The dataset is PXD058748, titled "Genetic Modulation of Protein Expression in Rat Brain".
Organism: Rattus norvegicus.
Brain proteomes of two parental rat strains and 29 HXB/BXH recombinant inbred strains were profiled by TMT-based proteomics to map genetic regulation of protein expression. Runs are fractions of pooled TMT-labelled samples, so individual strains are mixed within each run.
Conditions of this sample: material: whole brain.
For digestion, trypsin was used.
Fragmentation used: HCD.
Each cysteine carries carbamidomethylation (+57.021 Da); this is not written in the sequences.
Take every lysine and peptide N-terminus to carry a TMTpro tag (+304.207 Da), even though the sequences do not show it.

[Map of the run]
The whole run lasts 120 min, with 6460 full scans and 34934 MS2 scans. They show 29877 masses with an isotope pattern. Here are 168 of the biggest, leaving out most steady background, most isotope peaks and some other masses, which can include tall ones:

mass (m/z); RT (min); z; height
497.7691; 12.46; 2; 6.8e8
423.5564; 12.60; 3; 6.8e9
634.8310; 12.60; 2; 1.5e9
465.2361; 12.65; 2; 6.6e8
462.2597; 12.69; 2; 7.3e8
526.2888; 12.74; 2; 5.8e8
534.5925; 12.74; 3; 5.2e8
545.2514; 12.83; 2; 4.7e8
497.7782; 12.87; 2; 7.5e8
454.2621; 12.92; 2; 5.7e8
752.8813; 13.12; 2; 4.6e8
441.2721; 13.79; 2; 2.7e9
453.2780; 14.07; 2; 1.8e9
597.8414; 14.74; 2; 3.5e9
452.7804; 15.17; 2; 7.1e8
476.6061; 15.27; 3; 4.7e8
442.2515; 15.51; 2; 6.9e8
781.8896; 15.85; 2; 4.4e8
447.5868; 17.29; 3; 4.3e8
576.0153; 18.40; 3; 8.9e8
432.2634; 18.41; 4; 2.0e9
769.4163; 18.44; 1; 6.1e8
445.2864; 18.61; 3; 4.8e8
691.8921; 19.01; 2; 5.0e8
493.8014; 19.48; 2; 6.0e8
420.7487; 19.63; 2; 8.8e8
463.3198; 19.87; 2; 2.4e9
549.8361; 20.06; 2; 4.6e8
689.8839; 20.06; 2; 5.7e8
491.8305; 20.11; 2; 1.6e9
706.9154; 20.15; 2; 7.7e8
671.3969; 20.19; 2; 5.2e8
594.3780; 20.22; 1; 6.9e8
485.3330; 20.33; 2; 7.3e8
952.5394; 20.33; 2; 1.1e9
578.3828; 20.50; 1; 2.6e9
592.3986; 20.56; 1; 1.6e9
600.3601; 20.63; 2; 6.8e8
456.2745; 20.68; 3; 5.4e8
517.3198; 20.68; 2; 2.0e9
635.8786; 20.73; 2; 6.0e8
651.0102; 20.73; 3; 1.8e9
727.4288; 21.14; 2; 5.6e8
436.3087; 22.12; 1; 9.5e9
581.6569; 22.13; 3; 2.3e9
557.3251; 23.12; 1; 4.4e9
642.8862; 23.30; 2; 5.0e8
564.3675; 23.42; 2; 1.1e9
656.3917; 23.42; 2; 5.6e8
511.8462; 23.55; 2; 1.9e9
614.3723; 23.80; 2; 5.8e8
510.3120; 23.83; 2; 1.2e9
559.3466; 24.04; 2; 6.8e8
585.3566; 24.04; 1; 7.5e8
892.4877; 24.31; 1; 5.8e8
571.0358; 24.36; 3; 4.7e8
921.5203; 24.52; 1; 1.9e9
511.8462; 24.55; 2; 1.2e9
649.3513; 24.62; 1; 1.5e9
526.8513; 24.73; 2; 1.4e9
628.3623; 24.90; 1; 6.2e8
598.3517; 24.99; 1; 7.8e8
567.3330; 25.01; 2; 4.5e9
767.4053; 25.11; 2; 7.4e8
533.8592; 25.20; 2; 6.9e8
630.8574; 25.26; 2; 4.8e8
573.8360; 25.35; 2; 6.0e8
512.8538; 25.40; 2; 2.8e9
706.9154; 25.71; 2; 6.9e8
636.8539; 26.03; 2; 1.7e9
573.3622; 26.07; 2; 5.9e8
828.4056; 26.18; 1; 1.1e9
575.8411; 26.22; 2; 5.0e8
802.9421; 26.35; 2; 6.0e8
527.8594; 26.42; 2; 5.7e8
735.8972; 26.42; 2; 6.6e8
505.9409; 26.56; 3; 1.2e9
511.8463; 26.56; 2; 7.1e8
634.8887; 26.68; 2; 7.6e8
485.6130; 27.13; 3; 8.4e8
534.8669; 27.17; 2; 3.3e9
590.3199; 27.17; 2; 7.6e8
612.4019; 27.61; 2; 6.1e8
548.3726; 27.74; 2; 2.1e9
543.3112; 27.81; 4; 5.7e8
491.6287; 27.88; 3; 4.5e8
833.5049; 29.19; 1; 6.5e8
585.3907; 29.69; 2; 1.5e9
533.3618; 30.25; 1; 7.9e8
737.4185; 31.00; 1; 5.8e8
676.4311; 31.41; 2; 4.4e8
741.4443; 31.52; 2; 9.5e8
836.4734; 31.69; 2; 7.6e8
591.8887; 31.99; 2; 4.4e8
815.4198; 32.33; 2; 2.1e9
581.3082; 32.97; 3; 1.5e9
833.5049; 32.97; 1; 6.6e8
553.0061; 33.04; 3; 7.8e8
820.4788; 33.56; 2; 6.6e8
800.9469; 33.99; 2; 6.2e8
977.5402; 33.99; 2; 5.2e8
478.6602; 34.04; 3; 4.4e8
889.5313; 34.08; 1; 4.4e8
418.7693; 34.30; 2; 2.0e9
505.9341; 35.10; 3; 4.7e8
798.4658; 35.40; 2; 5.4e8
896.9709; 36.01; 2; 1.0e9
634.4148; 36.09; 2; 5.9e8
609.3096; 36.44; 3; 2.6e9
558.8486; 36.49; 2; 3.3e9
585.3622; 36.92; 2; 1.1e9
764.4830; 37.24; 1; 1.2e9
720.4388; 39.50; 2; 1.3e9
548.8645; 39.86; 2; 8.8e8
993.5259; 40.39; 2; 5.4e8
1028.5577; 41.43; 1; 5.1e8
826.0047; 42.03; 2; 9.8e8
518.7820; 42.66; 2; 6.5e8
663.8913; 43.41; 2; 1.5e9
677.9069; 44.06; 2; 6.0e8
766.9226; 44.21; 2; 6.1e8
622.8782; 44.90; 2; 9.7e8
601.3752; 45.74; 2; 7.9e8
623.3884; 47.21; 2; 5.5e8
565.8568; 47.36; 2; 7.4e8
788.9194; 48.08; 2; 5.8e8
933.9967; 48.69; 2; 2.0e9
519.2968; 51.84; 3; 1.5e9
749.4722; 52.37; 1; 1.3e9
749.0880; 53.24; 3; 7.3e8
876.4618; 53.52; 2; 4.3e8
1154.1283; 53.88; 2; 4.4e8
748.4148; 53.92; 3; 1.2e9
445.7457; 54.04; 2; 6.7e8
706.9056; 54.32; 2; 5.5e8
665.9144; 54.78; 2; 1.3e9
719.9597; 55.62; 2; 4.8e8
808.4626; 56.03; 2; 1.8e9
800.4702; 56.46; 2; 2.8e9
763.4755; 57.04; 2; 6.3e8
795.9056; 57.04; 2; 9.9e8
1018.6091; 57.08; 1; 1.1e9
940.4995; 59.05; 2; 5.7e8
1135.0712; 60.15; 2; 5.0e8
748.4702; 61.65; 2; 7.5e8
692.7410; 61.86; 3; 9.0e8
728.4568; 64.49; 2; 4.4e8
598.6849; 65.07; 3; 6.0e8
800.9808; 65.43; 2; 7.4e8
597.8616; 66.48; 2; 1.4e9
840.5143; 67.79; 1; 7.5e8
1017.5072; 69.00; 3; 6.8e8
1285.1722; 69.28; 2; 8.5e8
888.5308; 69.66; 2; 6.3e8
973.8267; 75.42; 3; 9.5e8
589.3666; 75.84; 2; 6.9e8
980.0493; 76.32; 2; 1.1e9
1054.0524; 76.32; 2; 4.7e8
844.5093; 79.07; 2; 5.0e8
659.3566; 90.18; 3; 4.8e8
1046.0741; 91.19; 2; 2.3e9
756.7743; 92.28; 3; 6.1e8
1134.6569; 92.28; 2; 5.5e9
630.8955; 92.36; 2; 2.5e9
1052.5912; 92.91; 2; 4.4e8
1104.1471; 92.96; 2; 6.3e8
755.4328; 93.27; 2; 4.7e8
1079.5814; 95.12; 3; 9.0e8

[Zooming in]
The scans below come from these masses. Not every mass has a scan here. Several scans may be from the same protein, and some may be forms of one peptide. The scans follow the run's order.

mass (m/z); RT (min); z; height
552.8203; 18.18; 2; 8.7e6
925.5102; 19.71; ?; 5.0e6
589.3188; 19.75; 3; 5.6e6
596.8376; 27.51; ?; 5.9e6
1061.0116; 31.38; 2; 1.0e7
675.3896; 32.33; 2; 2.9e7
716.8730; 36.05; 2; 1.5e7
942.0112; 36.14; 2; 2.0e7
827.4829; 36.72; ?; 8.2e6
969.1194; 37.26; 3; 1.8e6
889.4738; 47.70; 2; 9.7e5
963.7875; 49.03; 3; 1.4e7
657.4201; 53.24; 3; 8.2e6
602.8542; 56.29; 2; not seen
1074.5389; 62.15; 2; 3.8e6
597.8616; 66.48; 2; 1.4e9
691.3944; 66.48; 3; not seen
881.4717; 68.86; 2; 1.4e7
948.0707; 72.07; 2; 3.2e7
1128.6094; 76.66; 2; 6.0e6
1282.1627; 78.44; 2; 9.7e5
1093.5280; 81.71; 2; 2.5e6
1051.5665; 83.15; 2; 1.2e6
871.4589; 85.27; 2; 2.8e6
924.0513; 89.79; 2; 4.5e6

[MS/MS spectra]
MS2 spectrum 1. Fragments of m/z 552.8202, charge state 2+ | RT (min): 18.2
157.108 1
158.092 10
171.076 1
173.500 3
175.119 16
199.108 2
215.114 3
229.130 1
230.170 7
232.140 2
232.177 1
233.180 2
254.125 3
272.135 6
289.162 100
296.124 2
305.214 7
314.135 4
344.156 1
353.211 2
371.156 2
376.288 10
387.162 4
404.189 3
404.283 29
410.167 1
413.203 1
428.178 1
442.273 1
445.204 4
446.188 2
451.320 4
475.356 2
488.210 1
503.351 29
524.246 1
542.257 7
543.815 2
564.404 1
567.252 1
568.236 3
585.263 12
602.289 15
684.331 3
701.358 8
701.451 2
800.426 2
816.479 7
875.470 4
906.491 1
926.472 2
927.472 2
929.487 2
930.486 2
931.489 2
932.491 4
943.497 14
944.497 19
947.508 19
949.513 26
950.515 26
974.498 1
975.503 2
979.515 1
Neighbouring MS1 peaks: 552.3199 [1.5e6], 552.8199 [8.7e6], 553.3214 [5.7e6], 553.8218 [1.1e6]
Ion assignments: 289.162 is y3+, 404.283 is b1+, 503.351 is b2+, 175.119 is y1+, 602.289 is y6+, 585.263 is y6-NH3+, 376.288 is a1+, 158.092 is y1-NH3+, 701.358 is y7+, 816.479 is b5+, 305.214 is tag ion, 272.135 is y3-NH3+, 314.135 is int PTD, 387.162 is y4-NH3+, 684.331 is y7-NH3+, 215.114 is y2-NH3+, 404.189 is y4+, 475.356 is a2+, 232.140 is y2+, 701.451 is b4+, 543.815 is prec-H2O++, 371.156 is int PTDG, 199.108 is int PT, 296.124 is int PTD-H2O, 488.210 is y5-NH3+, 413.203 is int VPTD, 428.178 is int PTDGG, 157.108 is y1-H2O+
Peptide call: VVPTDGGR, secure, 99%
Source protein: DDHD domain containing 2 (Ddhd2, D3ZJ91)

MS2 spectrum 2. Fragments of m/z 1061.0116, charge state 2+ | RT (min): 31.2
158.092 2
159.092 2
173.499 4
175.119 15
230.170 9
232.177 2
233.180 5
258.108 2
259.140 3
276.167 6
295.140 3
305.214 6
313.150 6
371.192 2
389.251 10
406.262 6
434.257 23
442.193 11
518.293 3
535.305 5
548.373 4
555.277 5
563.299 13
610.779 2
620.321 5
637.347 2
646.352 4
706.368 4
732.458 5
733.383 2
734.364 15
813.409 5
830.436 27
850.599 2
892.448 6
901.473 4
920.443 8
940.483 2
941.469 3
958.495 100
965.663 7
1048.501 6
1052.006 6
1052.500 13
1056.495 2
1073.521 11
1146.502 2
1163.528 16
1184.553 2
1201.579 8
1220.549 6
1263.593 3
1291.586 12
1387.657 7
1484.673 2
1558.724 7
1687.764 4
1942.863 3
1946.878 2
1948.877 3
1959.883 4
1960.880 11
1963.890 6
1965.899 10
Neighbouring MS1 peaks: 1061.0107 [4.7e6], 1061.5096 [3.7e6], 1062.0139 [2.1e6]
Ion assignments: 958.495 is y9+, 830.436 is y7+, 434.257 is b1+, 1163.528 is b7+, 734.364 is b4+, 175.119 is y1+, 563.299 is b2+, 1052.500 is prec-NH3++, 1291.586 is b9+, 442.193 is int PSQE, 1073.521 is y10+, 389.251 is y3+, 1201.579 is y11+, 920.443 is b5+, 1558.724 is y14+, 1387.657 is y12+, 892.448 is a5+, 406.262 is a1+, 1052.006 is prec-H2O++, 305.214 is tag ion, 313.150 is int PSQ, 1048.501 is b6+, 276.167 is y2+, 1220.549 is b8+, 813.409 is y7-NH3+, 555.277 is int PSQEI, 620.321 is b3+, 535.305 is a2+, 901.473 is y8+, 1687.764 is y15+, 706.368 is a4+, 646.352 is y5+, 1263.593 is a9+, 518.293 is y4+, 259.140 is y2-NH3+, 941.469 is y9-NH3+, 295.140 is int PSQ-H2O, 940.483 is y9-H2O+, 1146.502 is b7-NH3+, 159.092 is immonium W, 1184.553 is y11-NH3+, 158.092 is y1-NH3+, 258.108 is int QE, 733.383 is y6+, 1484.673 is y13-NH3+, 1056.495 is y10-NH3+, 371.192 is int QEI
Peptide call: EEGNWQDGAPSQEITR, secure, 99%
Source protein: Tankyrase 1 binding protein 1 (Tnks1bp1, D3ZF26)

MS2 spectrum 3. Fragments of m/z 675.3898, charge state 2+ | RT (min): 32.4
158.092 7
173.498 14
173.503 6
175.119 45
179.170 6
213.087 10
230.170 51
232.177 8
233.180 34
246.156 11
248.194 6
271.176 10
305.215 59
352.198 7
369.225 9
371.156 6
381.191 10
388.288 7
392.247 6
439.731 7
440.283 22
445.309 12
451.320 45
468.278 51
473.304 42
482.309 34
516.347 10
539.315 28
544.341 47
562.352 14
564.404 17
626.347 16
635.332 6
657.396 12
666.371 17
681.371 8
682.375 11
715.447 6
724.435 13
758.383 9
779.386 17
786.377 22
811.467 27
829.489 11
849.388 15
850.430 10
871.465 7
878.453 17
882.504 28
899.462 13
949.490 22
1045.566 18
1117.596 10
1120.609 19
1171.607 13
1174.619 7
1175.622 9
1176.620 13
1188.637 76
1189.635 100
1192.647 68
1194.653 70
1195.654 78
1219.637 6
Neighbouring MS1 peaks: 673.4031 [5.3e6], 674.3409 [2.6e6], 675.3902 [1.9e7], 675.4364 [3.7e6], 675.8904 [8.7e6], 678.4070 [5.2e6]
Ion assignments: 305.215 is tag ion, 175.119 is y1+, 949.490 is b7+, 878.453 is b6+, 779.386 is b5+, 829.489 is y8+, 271.176 is y2-NH3+, 158.092 is y1-NH3+, 392.247 is b1+, 715.447 is y7+, 635.332 is b3+
Peptide call: SENSGVAILR, probable, 90%
Source protein: FERM and PDZ domain-containing protein 4 (Frmpd4, A0A8I6ALA6)

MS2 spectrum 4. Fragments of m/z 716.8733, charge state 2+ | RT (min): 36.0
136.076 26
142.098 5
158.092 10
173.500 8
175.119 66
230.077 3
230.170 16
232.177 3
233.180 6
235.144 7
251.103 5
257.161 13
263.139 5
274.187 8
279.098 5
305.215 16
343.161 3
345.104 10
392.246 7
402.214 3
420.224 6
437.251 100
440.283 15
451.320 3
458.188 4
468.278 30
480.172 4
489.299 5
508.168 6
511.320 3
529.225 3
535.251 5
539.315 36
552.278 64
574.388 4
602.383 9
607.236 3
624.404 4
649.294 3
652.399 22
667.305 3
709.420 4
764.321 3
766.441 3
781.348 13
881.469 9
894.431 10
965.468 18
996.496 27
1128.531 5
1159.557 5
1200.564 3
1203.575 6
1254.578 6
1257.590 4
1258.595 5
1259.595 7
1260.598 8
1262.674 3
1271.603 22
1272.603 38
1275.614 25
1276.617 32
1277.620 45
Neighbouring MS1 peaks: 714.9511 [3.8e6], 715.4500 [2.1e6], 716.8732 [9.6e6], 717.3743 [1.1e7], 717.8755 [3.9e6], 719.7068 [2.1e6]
Ion assignments: 437.251 is y3+, 175.119 is y1+, 552.278 is y4+, 539.315 is b2+, 468.278 is b1+, 996.496 is b7+, 136.076 is immonium Y, 652.399 is b3+, 965.468 is y9+, 305.215 is tag ion, 440.283 is a1+, 257.161 is y2-NH3+, 781.348 is y7+, 158.092 is y1-NH3+, 894.431 is y8+, 345.104 is int GGDD, 881.469 is b6+, 274.187 is y2+, 235.144 is int YV-CO, 420.224 is y3-NH3+, 279.098 is int DY, 535.251 is y4-NH3+, 1159.557 is b8+, 263.139 is int YV, 251.103 is int DY-CO, 709.420 is b4+, 624.404 is a3+, 764.321 is y7-NH3+, 511.320 is a2+, 667.305 is y5+, 230.077 is int GGD, 766.441 is b5+, 343.161 is int IGGD, 649.294 is y5-H2O+
Peptide call: YAIGGDDYVR, secure, 99%
Source protein: Prenylcysteine oxidase 1 (Pcyox1, Q99ML5)

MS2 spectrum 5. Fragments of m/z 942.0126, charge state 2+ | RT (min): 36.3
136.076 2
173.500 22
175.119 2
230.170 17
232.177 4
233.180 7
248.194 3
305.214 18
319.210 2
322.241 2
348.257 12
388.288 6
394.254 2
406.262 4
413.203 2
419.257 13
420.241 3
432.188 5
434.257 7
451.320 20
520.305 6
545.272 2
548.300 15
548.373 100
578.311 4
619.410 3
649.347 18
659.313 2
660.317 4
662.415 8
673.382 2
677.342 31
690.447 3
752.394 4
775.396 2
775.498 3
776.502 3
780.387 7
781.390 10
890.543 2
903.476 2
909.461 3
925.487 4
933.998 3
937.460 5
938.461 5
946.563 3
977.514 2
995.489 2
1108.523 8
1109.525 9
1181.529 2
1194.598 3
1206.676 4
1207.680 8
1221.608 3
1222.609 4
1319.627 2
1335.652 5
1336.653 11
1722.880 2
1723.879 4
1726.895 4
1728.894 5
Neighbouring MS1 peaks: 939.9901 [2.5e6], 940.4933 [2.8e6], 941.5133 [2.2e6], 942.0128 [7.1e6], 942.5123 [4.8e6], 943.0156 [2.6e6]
Ion assignments: 548.373 is y2+, 677.342 is b3+, 451.320 is y1+, 305.214 is tag ion, 649.347 is a3+, 548.300 is b2+, 419.257 is b1+, 1109.525 is b7+ isotope, 1108.523 is b7+, 662.415 is y3+, 520.305 is a2+, 938.461 is b5+ isotope, 937.460 is b5+, 432.188 is int PYGN, 1335.652 is b9+, 1206.676 is y8+, 660.317 is b3-NH3+, 1222.609 is b8+ isotope, 775.498 is y4+, 946.563 is y6+, 1221.608 is b8+, 909.461 is a5+, 545.272 is int PYGNL, 659.313 is int PYGNLN, 136.076 is immonium Y
Peptide call: NEEPYGNLNPK, secure, 99%
Source protein: Phosphatidylinositol 4-kinase type 2-alpha (Pi4k2a, Q99M64)

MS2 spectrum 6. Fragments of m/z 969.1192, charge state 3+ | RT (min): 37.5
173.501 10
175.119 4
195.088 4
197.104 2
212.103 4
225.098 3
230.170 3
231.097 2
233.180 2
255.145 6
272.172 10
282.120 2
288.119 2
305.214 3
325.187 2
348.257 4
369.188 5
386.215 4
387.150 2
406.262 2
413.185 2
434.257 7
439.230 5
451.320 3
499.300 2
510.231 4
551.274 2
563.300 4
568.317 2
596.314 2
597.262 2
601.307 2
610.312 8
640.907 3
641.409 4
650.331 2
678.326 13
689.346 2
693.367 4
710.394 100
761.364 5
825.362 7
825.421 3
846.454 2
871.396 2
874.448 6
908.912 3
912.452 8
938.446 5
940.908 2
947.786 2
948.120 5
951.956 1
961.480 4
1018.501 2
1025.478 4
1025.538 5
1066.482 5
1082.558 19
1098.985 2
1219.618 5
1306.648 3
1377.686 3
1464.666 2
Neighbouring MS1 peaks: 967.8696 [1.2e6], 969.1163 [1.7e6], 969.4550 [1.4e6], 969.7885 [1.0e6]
Ion assignments: 710.394 is y6+, 1082.558 is y10+, 678.326 is b3+, 272.172 is y2+, 610.312 is y11++, 912.452 is y8+, 825.362 is b4+, 434.257 is b1+, 255.145 is y2-NH3+, 874.448 is b5-CH4SO+, 1219.618 is y11+, 369.188 is y3-NH3+, 761.364 is b4-CH4SO+, 938.446 is b5+, 948.120 is prec-CH4SO+++ isotope, 1025.538 is y9+, 439.230 is int PNLN, 195.088 is int HG, 563.300 is b2+, 175.119 is y1+, 386.215 is y3+, 212.103 is int PN, 961.480 is b6-CH4SO+, 693.367 is y6-NH3+, 1025.478 is b6+, 825.421 is y7+, 225.098 is int SH, 305.214 is tag ion, 1306.648 is y12+, 1377.686 is y13+, 947.786 is prec-CH4SO+++, 596.314 is y5-NH3+, 406.262 is a1+, 197.104 is int SH-CO, 1464.666 is b11-CH4SO+, 499.300 is y4+, 282.120 is int SHG, 288.119 is int GTE, 601.307 is y11-H2O++, 1018.501 is b7-CH4SO+, 689.346 is y13++, 231.097 is int TE, 940.908 is b15++, 650.331 is a3+, 325.187 is int PNL
Peptide call: EEDM(+15.99)LSGTETDASHGLSDPNLNPR, secure, 99%
Source protein: Leucine rich repeat containing 47 (Lrrc47, F1LT49)

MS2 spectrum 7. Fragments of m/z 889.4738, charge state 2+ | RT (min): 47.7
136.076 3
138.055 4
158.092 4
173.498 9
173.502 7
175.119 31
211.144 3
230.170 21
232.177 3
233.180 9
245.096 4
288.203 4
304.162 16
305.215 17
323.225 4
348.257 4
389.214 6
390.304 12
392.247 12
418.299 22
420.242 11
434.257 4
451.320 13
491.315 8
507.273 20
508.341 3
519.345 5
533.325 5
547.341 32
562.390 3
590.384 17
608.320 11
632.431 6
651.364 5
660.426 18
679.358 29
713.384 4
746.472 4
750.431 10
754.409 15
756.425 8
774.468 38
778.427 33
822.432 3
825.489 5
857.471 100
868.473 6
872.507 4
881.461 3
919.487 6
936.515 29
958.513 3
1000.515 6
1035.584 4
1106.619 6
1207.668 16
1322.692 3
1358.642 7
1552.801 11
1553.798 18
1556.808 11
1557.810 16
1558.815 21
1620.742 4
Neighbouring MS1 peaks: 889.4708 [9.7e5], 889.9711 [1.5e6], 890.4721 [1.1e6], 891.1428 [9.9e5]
Ion assignments: 857.471 is b6-H2O+, 778.427 is b5+, 175.119 is y1+, 679.358 is b4+, 936.515 is y8-CH4SO+, 507.273 is b2+, 305.215 is tag ion, 304.162 is y2+, 1207.668 is y11-CH4SO+, 392.247 is b1+, 608.320 is b3+, 750.431 is a5+, 756.425 is y6+, 1106.619 is y10-CH4SO+, 1000.515 is y8+, 651.364 is a4+, 1035.584 is y9-CH4SO+, 158.092 is y1-NH3+, 1322.692 is y12-CH4SO+, 958.513 is b7-CH4SO+
Peptide call: SDTAVPM(+15.99)PLLEER, secure, 99%
Source protein: Queuosine 5'-phosphate N-glycosylase/hydrolase (Qng1, A6KAK3)

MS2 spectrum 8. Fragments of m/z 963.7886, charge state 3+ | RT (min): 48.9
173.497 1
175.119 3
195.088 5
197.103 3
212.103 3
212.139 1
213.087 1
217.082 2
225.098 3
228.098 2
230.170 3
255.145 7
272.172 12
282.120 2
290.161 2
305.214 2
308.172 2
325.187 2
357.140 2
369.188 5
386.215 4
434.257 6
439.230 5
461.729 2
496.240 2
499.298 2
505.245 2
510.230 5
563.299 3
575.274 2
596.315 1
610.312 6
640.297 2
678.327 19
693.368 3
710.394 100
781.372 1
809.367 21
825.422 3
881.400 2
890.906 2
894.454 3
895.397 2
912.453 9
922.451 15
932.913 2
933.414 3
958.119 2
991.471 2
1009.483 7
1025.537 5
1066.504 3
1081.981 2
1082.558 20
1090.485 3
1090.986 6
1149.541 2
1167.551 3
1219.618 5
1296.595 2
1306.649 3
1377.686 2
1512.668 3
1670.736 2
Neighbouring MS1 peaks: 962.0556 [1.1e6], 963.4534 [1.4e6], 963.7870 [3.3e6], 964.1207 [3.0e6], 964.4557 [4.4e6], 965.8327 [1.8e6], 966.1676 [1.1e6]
Compared with scan 6, the neutral mass is about 15.99 Da lighter. Shared peaks include that scan's y7+, y8+, y9+, y10+, y11+, y11++, y12+ and y13+. Moved by the same mass, divided by the ion's charge: that scan's b4+ to 809.367, b5+ to 922.451, b6+ to 1009.483, b15++ to 932.913.
Ion assignments: 710.394 is y6+, 809.367 is b4+, 1082.558 is y10+, 678.327 is b3+, 922.451 is b5+, 272.172 is y2+, 912.453 is y8+, 255.145 is y2-NH3+, 1009.483 is b6+, 434.257 is b1+, 610.312 is y11++, 1090.986 is b18++ isotope, 439.230 is int PNLN, 1219.618 is y11+, 195.088 is int HG, 369.188 is y3-NH3+, 1025.537 is y9+, 386.215 is y3+, 225.098 is int SH, 1066.504 is b7+, 175.119 is y1+, 693.368 is y6-NH3+, 933.414 is b15++ isotope, 1090.485 is b18++, 1306.649 is y12+, 1167.551 is b8+, 1512.668 is b11+, 825.422 is y7+, 563.299 is b2+, 212.103 is int PN, 197.103 is int SH-CO, 894.454 is a5+, 1296.595 is b9+, 932.913 is b15++, 1377.686 is y13+, 305.214 is tag ion, 282.120 is int SHG, 499.298 is y4+, 895.397 is b14-H2O++, 958.119 is prec-NH3+++, 325.187 is int PNL, 1149.541 is b8-H2O+, 1670.736 is b13+, 991.471 is b6-H2O+, 217.082 is int TD, 308.172 is int HGL, 596.315 is y5-NH3+, 213.087 is int DP, 781.372 is a4+
Peptide call: EEDMLSGTETDASHGLSDPNLNPR, secure, 99%
Source protein: Leucine rich repeat containing 47 (Lrrc47, F1LT49)

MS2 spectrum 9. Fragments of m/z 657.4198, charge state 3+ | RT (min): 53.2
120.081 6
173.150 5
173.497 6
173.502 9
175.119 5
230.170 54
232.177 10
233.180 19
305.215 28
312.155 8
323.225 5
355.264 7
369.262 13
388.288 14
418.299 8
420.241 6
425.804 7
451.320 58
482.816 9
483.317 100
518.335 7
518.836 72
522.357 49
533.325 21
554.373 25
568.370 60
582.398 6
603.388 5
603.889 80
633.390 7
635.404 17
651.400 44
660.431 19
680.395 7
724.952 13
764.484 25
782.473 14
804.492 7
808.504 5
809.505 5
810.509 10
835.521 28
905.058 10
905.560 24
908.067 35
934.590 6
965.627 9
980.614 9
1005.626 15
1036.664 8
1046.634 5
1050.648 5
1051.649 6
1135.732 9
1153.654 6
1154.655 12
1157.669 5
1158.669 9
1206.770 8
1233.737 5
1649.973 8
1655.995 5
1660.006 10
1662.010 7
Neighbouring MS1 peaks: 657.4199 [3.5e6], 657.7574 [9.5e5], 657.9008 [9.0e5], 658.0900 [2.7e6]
Ion assignments: 483.317 is b3++, 603.889 is b6++, 518.836 is b4++, 568.370 is b5++, 451.320 is y1+, 522.357 is y2+, 651.400 is y3+, 305.215 is tag ion, 835.521 is y5+, 764.484 is y4+, 660.431 is b7++, 1005.626 is y7+, 369.262 is b1++, 724.952 is b8++, 965.627 is b3+, 1135.732 is b5+, 1206.770 is b6+, 1036.664 is b4+, 633.390 is y3-H2O+, 425.804 is b2++, 934.590 is y6+, 1233.737 is y9+
Peptide call: KLDAVAIEAK, secure, 99%
Source protein: Ankyrin repeat- and BTB/POZ domain-containing protein 3 (Abtb3, D4AC89)

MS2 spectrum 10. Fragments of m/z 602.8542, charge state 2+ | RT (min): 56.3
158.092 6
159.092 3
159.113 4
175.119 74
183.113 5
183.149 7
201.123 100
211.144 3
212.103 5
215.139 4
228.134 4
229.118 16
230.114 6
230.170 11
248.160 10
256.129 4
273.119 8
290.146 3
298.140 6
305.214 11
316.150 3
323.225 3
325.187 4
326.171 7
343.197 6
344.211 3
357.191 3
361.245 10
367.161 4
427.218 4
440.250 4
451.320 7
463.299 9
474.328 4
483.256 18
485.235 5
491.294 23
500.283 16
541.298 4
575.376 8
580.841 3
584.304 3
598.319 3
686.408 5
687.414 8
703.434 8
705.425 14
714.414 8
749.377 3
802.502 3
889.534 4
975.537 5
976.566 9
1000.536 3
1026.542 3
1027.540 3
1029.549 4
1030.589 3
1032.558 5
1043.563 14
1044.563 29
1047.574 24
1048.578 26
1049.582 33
Ion assignments: 175.119 is y1+, 491.294 is b1+, 483.256 is y4-NH3+, 500.283 is y4+, 705.425 is b3+, 305.214 is tag ion, 463.299 is a1+, 687.414 is b3-H2O+, 714.414 is y6+, 273.119 is y2-NH3+, 326.171 is int PLD, 158.092 is y1-NH3+, 427.218 is int TPLD, 1030.589 is b6+, 290.146 is y2+, 584.304 is y5-NH3+, 159.092 is immonium W
Peptide call: WITPLDR, favoured, 80%
Source protein: Guided entry of tail-anchored proteins factor 1 (Get1, Q6P6S5), if the peptide is right

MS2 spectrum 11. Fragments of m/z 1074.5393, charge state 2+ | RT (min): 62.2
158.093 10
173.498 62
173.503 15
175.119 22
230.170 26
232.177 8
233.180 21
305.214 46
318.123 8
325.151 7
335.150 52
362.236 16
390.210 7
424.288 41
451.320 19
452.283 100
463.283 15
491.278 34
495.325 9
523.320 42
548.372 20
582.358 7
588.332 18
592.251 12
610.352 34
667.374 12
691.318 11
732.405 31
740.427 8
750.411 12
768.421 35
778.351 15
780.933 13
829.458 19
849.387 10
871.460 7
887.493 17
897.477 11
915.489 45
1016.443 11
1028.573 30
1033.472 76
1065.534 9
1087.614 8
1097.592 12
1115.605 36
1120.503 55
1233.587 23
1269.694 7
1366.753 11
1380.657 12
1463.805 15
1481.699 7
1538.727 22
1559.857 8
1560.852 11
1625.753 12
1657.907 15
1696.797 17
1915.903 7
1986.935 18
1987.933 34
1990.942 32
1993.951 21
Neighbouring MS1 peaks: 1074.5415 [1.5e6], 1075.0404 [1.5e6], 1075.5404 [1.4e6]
Ion assignments: 452.283 is b1+, 1033.472 is y9+, 1120.503 is y10+, 335.150 is y2+, 305.214 is tag ion, 915.489 is b6+, 523.320 is b2+, 424.288 is a1+, 1115.605 is b8+, 768.421 is b5+, 610.352 is b3+, 1028.573 is b7+, 1233.587 is y11+, 175.119 is y1+, 1538.727 is y14+, 1696.797 is y16+, 887.493 is a6+, 778.351 is y6+, 1380.657 is y12+, 592.251 is y4+, 750.411 is b5-H2O+, 1625.753 is y15+, 1097.592 is b8-H2O+, 667.374 is b4+, 1016.443 is y9-NH3+, 691.318 is y5+, 897.477 is b6-H2O+, 849.387 is y7+, 158.093 is y1-NH3+, 495.325 is a2+, 1065.534 is prec-H2O++, 318.123 is y2-NH3+, 1087.614 is a8+, 740.427 is a5+, 1481.699 is y13+, 582.358 is a3+
Peptide call: FASGTFLSPSASVQECR, secure, 99%
Source protein: Nuclear pore complex protein Nup98-Nup96 (Nup98, P49793)

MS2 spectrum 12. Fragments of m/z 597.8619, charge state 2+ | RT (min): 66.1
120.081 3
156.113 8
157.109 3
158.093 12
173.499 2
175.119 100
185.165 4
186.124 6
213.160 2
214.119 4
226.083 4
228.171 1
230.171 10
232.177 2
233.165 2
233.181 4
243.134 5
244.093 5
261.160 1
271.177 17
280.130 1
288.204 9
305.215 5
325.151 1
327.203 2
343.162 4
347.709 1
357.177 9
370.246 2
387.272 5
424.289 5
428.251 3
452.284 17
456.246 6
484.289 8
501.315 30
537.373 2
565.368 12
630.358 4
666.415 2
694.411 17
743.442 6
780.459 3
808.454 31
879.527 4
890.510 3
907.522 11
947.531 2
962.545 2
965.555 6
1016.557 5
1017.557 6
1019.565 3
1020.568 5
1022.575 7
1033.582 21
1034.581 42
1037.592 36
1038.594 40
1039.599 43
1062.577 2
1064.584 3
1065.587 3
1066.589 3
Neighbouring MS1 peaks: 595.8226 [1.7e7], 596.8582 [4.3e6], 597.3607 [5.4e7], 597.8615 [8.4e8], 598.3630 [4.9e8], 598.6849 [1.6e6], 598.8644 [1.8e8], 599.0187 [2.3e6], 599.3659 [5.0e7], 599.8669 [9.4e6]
Ion assignments: 175.119 is y1+, 808.454 is b4+, 452.284 is b1+, 271.177 is y2-NH3+, 565.368 is b2+, 158.093 is y1-NH3+, 907.522 is b5+, 288.204 is y2+, 357.177 is int LQD, 484.289 is y4-H2O+, 743.442 is y6+, 456.246 is int LQDV, 387.272 is y3+, 424.289 is a1+, 305.215 is tag ion, 343.162 is int QDV, 630.358 is y5+, 879.527 is a5+, 120.081 is immonium F, 780.459 is a4+, 157.109 is y1-H2O+, 370.246 is y3-NH3+, 537.373 is a2+
Peptide call: FLQDVIR, probable, 90%
Source protein: Zinc finger, DBF-type containing 2 (Zdbf2, D4A582)

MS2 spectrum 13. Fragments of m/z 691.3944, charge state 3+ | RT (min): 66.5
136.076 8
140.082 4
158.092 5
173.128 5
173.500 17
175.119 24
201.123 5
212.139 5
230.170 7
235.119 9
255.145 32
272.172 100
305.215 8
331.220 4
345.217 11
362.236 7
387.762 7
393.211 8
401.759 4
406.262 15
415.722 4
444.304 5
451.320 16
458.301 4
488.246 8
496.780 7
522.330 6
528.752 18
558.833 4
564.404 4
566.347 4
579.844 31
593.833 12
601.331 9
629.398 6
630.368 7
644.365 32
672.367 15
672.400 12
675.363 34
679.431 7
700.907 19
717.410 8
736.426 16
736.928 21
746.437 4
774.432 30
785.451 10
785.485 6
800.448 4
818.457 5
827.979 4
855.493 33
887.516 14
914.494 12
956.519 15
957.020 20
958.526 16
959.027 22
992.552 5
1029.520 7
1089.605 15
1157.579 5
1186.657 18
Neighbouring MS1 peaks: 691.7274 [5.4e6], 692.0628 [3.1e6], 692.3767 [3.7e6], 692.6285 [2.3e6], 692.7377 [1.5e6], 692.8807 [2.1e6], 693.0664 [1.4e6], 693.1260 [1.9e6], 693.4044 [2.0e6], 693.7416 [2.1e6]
Ion assignments: 272.172 is y2+, 255.145 is y2-NH3+, 644.365 is b8++, 579.844 is b7++, 175.119 is y1+, 736.928 is b10++ isotope, 700.907 is b9++, 736.426 is b10++, 672.367 is y6+, 914.494 is y8+, 672.400 is b3-NH3+, 345.217 is b3++, 785.451 is y7+, 601.331 is y5+, 488.246 is y4+, 305.215 is tag ion, 1029.520 is y9+, 522.330 is b6++, 785.485 is b4-NH3+, 158.092 is y1-NH3+, 1157.579 is y10+, 173.128 is int LS-CO, 201.123 is int LS, 401.759 is b4++, 458.301 is b5++
Peptide call: RVELLQDELALSEPR, secure, 99%
Source protein: Protein phosphatase 1 regulatory subunit 21 (Ppp1r21, F1LYZ8)

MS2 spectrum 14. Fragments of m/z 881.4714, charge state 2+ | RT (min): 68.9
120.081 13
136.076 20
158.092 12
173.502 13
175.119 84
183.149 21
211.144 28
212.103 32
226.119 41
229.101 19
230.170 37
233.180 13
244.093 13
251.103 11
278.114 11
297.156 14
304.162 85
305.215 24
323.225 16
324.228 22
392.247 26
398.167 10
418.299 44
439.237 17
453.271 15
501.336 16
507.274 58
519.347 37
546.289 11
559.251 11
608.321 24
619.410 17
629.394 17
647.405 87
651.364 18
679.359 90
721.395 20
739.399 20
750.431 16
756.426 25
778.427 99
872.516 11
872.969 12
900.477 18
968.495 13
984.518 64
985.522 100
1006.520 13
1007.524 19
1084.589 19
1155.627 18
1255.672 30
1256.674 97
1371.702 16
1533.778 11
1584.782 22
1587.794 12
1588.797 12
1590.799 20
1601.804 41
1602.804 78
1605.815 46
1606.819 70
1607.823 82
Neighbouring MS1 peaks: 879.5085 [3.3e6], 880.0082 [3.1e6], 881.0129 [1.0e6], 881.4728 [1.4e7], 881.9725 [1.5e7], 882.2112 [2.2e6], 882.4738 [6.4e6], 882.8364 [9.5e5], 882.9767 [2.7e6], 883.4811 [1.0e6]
Against scan 7, the neutral mass is about 16.00 Da lighter. Shared peaks include scan 7's b1+, b2+, b3+, b4+, b5+, y1+, y2+ and y6+. Shifted by that mass: that scan's y8+ to 984.518.
Ion assignments: 778.427 is b5+, 679.359 is b4+, 304.162 is y2+, 175.119 is y1+, 984.518 is y8+, 507.274 is b2+, 1255.672 is y11+, 392.247 is b1+, 756.426 is y6+, 608.321 is b3+, 305.215 is tag ion, 324.228 is int PLL, 739.399 is y6-NH3+, 651.364 is a4+, 439.237 is int PMPL, 750.431 is a5+, 453.271 is int PLLE, 1006.520 is b7+, 158.092 is y1-NH3+, 546.289 is y4+
Peptide call: SDTAVPMPLLEER, secure, 99%
Source protein: Queuosine 5'-phosphate N-glycosylase/hydrolase (Qng1, A6KAK3)

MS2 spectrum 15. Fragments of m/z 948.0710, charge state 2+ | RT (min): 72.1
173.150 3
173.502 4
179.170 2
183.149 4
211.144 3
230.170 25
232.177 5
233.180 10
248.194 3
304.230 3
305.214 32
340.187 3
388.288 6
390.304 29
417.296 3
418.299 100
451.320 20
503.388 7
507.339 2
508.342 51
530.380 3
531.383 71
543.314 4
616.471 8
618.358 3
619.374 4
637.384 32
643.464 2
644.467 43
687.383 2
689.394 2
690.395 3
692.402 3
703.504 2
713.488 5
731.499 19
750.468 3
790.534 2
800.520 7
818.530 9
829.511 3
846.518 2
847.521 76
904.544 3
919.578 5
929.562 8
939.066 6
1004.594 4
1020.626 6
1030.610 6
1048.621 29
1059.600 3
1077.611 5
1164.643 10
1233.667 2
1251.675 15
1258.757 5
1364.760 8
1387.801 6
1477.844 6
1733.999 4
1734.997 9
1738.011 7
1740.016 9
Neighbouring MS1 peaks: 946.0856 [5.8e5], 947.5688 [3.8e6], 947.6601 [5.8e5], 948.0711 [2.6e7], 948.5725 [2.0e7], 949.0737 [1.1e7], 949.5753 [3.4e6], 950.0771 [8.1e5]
Ion assignments: 418.299 is b1+, 847.521 is y5+, 531.383 is b2+, 508.342 is y2+, 644.467 is b3+, 637.384 is y3+, 305.214 is tag ion, 390.304 is a1+, 1048.621 is b7+, 451.320 is y1+, 731.499 is b4+, 1251.675 is y9+, 1164.643 is y8+, 818.530 is b5+, 616.471 is a3+, 929.562 is b6-H2O+, 1364.760 is y10+, 800.520 is b5-H2O+, 503.388 is a2+, 1030.610 is b7-H2O+, 1477.844 is y11+, 1020.626 is a7+, 1387.801 is b10+, 939.066 is prec-H2O++, 713.488 is b4-H2O+, 1077.611 is y7+, 1258.757 is b9+, 619.374 is y3-H2O+, 183.149 is int PI-CO, 829.511 is y5-H2O+, 340.187 is int PIE, 750.468 is y4+, 211.144 is int PI, 1059.600 is y7-H2O+, 703.504 is a4+, 790.534 is a5+, 1233.667 is y9-H2O+
Peptide call: LLLSSETPIEGK, secure, 99%
Source protein: Adipocyte plasma membrane-associated protein (Apmap, Q7TP48)

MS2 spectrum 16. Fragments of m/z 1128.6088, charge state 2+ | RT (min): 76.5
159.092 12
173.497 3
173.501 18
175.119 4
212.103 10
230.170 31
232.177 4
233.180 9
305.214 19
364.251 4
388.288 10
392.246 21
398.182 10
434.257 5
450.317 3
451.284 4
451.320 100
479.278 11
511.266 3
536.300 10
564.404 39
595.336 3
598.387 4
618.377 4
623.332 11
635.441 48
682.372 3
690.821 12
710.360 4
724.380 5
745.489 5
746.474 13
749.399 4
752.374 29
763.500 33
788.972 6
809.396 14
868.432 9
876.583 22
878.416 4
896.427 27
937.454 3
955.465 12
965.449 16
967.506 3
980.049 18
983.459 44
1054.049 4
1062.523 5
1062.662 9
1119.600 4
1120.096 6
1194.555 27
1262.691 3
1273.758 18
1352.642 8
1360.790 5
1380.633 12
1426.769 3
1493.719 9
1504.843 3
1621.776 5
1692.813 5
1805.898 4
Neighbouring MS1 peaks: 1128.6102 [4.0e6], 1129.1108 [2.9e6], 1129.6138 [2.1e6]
Ion assignments: 451.320 is y1+, 635.441 is y3+, 983.459 is b8+, 564.404 is y2+, 763.500 is y4+, 752.374 is b5+, 1194.555 is b10+, 896.427 is b7+, 876.583 is y5+, 392.246 is b1+, 305.214 is tag ion, 1273.758 is y8+, 965.449 is b8-H2O+, 809.396 is b6+, 746.474 is y4-NH3+, 955.465 is a8+, 1380.633 is b11+, 159.092 is immonium W, 623.332 is b4+, 479.278 is b2+, 536.300 is b3+, 398.182 is int PNW, 212.103 is int PN, 868.432 is a7+, 1062.662 is y6+, 1493.719 is b12+, 1352.642 is a11+, 1120.096 is prec-NH3++, 1360.790 is y9+, 724.380 is a5+, 1621.776 is b13+, 1692.813 is b14+, 745.489 is y4-H2O+, 451.284 is a2+, 878.416 is b7-H2O+, 364.251 is a1+, 710.360 is int PNWLQA, 1119.600 is prec-H2O++, 1805.898 is b15+, 595.336 is a4+, 1504.843 is y11+, 511.266 is int PNWL
Peptide call: SSGSEGSSPNWLQALK, secure, 99%
Source protein: Tankyrase 1 binding protein 1 (Tnks1bp1, D3ZF26)

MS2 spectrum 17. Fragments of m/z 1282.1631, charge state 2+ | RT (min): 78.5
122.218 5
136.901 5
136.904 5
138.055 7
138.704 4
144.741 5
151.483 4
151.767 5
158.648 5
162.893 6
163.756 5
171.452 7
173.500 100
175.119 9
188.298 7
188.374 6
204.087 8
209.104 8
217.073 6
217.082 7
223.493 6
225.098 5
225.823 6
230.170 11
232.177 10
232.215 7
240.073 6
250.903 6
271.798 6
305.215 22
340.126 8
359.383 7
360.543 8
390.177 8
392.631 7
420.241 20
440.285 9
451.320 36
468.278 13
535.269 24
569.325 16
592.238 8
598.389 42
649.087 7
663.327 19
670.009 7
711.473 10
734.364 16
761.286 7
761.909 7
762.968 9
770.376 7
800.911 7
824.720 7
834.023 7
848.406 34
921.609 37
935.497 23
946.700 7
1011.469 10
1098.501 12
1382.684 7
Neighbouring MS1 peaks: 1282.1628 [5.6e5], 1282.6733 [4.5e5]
Ion assignments: 598.389 is y2+, 921.609 is y5+, 451.320 is y1+, 848.406 is b5+, 535.269 is b2+, 305.215 is tag ion, 420.241 is b1+, 663.327 is b3+, 734.364 is b4+, 1098.501 is b7+, 1011.469 is b6+, 711.473 is y3+
Peptide call: DDQANYSLNSDDPLIFK, secure, 99%
Source protein: Adenosine deaminase (Ada, Q920P6)

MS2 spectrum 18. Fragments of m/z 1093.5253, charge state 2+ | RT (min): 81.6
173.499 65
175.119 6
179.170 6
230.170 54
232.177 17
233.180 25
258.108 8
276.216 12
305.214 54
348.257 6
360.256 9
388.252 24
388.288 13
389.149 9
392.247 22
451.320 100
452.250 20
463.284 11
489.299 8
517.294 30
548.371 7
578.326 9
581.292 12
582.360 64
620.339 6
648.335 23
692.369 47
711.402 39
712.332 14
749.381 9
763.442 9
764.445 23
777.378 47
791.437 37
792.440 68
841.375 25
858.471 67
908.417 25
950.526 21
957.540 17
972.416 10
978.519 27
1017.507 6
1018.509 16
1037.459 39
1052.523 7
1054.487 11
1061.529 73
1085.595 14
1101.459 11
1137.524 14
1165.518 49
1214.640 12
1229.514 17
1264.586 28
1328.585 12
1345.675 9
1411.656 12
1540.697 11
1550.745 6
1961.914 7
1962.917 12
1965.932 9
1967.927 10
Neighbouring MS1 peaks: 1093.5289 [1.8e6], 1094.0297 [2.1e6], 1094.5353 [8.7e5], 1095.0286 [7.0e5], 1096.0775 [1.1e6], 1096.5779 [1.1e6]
Ion assignments: 451.320 is y1+, 1061.529 is prec-CH4SO++, 858.471 is y4+, 582.360 is y2+, 305.214 is tag ion, 1165.518 is b7-CH4SO+, 777.378 is b4-CH4SO+, 711.402 is y3+, 1037.459 is b6-CH4SO+, 517.294 is b2-CH4SO+, 1264.586 is b8-CH4SO+, 908.417 is b5-CH4SO+, 841.375 is b4+, 648.335 is b3-CH4SO+, 452.250 is b1+, 957.540 is y5+, 1229.514 is b7+, 1085.595 is y6+, 712.332 is b3+, 1328.585 is b8+, 581.292 is b2+, 1411.656 is b9-CH4SO+, 1214.640 is y7+, 1540.697 is b10-CH4SO+, 1101.459 is b6+, 972.416 is b5+, 1345.675 is y8+, 389.149 is int MEQ
Peptide call: M(+15.99)EMEMEQVFEMK, secure, 99%
Source protein: Septin-7 (Septin7, Q9WVC0)

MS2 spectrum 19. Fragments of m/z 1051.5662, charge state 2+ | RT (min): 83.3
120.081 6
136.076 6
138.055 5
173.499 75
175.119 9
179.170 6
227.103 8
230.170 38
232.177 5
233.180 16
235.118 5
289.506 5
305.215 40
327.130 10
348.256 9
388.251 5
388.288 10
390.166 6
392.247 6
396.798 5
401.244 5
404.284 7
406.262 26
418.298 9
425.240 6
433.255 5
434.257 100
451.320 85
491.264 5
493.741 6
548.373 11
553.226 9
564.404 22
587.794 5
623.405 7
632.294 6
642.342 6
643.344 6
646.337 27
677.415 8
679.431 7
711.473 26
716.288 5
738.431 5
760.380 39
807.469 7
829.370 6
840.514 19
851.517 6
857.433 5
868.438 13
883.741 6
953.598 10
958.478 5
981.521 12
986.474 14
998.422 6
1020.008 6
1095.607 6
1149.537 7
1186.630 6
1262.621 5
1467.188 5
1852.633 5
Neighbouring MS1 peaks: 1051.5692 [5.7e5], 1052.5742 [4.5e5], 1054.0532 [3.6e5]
Ion assignments: 434.257 is b1+, 451.320 is y1+, 305.215 is tag ion, 760.380 is b4+, 646.337 is b3+, 406.262 is a1+, 711.473 is y3+, 564.404 is y2+, 840.514 is y4+, 986.474 is b6+, 327.130 is int PDN, 953.598 is y5+, 553.226 is int PDNPE, 227.103 is int PE, 1149.537 is b7+, 136.076 is immonium Y, 390.166 is int PEY, 632.294 is int PEYLE, 120.081 is immonium F, 716.288 is int PDNPEY, 958.478 is a6+, 1262.621 is b8+, 857.433 is b5+
Peptide call: EPDNPEYLEFLK, secure, 99%
Source protein: Atrial natriuretic peptide receptor 1 (Npr1, P18910)

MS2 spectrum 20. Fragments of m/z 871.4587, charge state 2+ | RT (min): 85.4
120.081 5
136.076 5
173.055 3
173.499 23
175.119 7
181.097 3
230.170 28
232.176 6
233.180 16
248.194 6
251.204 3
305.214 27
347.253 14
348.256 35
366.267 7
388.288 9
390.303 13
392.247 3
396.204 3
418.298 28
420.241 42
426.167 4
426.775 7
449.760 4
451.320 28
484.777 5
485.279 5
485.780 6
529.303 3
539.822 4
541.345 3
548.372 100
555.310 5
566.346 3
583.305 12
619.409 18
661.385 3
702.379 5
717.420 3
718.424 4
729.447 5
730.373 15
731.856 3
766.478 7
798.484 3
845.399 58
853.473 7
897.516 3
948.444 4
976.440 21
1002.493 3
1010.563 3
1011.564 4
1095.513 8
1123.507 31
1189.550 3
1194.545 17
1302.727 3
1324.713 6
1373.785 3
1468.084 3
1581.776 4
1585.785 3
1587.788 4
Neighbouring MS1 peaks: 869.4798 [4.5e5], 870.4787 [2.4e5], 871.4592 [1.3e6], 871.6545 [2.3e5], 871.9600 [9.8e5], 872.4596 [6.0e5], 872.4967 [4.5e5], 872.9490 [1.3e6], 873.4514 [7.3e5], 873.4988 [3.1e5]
Ion assignments: 548.372 is y2+, 845.399 is b4+, 420.241 is b1+, 1123.507 is b6+, 451.320 is y1+, 305.214 is tag ion, 976.440 is b5+, 619.409 is y3+, 1194.545 is b7+, 730.373 is b3+, 583.305 is b2+, 1095.513 is a6+, 766.478 is y4+, 555.310 is a2+, 120.081 is immonium F, 136.076 is immonium Y, 702.379 is a3+, 426.167 is int YFD, 948.444 is a5+, 897.516 is y5+, 392.247 is a1+
Peptide call: DYFDMFAPK, secure, 99%
Source protein: Paxillin (Pxn, Q66H76)

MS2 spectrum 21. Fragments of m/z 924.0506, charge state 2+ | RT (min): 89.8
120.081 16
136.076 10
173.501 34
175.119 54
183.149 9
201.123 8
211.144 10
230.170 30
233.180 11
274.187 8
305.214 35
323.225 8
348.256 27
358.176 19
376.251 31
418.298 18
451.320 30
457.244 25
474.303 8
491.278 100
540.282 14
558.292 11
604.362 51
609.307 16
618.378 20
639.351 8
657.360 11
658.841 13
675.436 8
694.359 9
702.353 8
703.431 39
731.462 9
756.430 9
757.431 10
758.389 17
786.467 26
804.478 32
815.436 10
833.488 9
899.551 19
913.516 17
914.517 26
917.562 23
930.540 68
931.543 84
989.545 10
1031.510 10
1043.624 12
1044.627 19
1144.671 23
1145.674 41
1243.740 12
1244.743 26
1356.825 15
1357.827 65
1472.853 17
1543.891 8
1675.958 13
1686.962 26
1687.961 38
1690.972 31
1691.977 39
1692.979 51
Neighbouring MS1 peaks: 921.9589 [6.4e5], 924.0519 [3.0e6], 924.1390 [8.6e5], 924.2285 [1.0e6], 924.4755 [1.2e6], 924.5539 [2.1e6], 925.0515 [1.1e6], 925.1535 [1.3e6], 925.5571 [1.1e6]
Ion assignments: 491.278 is b2+, 930.540 is y8+, 175.119 is y1+, 604.362 is b3+, 703.431 is b4+, 305.214 is tag ion, 804.478 is b5+, 376.251 is b1+, 348.256 is a1+, 786.467 is b5-H2O+, 457.244 is int PPYV, 917.562 is b6+, 1144.671 is y10+, 358.176 is int PPY, 899.551 is b6-H2O+, 913.516 is y8-NH3+, 1356.825 is y12+, 1243.740 is y11+, 1043.624 is y9+, 657.360 is int PPYVTV, 558.292 is int PPYVT, 136.076 is immonium Y, 833.488 is y7+, 274.187 is y2+, 474.303 is y4+, 675.436 is a4+
Peptide call: ADLVTLPPYVTVVR, secure, 99%
Source protein: Leucine rich repeat containing 47 (Lrrc47, F1LT49)

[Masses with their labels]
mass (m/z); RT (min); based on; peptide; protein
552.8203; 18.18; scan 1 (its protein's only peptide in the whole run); VVPTDGGR; Ddhd2 (rests on one peptide)
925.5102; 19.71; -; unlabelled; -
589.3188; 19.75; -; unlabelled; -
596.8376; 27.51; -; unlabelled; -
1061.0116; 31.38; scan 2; EEGNWQDGAPSQEITR; Tnks1bp1
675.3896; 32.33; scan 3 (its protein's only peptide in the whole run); SENSGVAILR; Frmpd4 (rests on one peptide)
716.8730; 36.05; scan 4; YAIGGDDYVR; Pcyox1
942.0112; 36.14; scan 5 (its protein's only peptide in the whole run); NEEPYGNLNPK; Pi4k2a (rests on one peptide)
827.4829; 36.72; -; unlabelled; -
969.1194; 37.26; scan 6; EEDM(+15.99)LSGTETDASHGLSDPNLNPR; Lrrc47
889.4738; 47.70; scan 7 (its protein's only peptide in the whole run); SDTAVPM(+15.99)PLLEER; Qng1 (rests on one peptide)
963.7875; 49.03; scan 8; EEDMLSGTETDASHGLSDPNLNPR; Lrrc47
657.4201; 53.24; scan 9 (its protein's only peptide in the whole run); KLDAVAIEAK; Abtb3 (rests on one peptide)
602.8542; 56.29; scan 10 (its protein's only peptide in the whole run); WITPLDR (uncertain); Get1, if the peptide is right (rests on one peptide)
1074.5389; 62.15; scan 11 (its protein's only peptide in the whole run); FASGTFLSPSASVQECR; Nup98 (rests on one peptide)
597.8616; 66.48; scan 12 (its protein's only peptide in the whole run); FLQDVIR; Zdbf2 (rests on one peptide)
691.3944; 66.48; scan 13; RVELLQDELALSEPR; Ppp1r21
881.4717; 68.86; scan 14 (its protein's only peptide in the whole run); SDTAVPMPLLEER; Qng1 (rests on one peptide)
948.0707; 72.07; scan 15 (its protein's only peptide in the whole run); LLLSSETPIEGK; Apmap (rests on one peptide)
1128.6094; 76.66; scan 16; SSGSEGSSPNWLQALK; Tnks1bp1
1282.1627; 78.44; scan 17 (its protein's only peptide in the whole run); DDQANYSLNSDDPLIFK; Ada (rests on one peptide)
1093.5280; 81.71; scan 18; M(+15.99)EMEMEQVFEMK; Septin7
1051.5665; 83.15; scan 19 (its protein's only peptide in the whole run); EPDNPEYLEFLK; Npr1 (rests on one peptide)
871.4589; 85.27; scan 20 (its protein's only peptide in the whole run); DYFDMFAPK; Pxn (rests on one peptide)
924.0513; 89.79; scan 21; ADLVTLPPYVTVVR; Lrrc47

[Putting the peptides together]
- Scans 2 and 16: 2 peptides of Tankyrase 1 binding protein 1 (Tnks1bp1, D3ZF26). These scans cover residues 1031-1046 and 1684-1699 of its 1705 residues.
- Scans 6, 8 and 21: 2 peptides of Leucine rich repeat containing 47 (Lrrc47, F1LT49). These scans cover residues 534-557 and 588-601 of its 601 residues.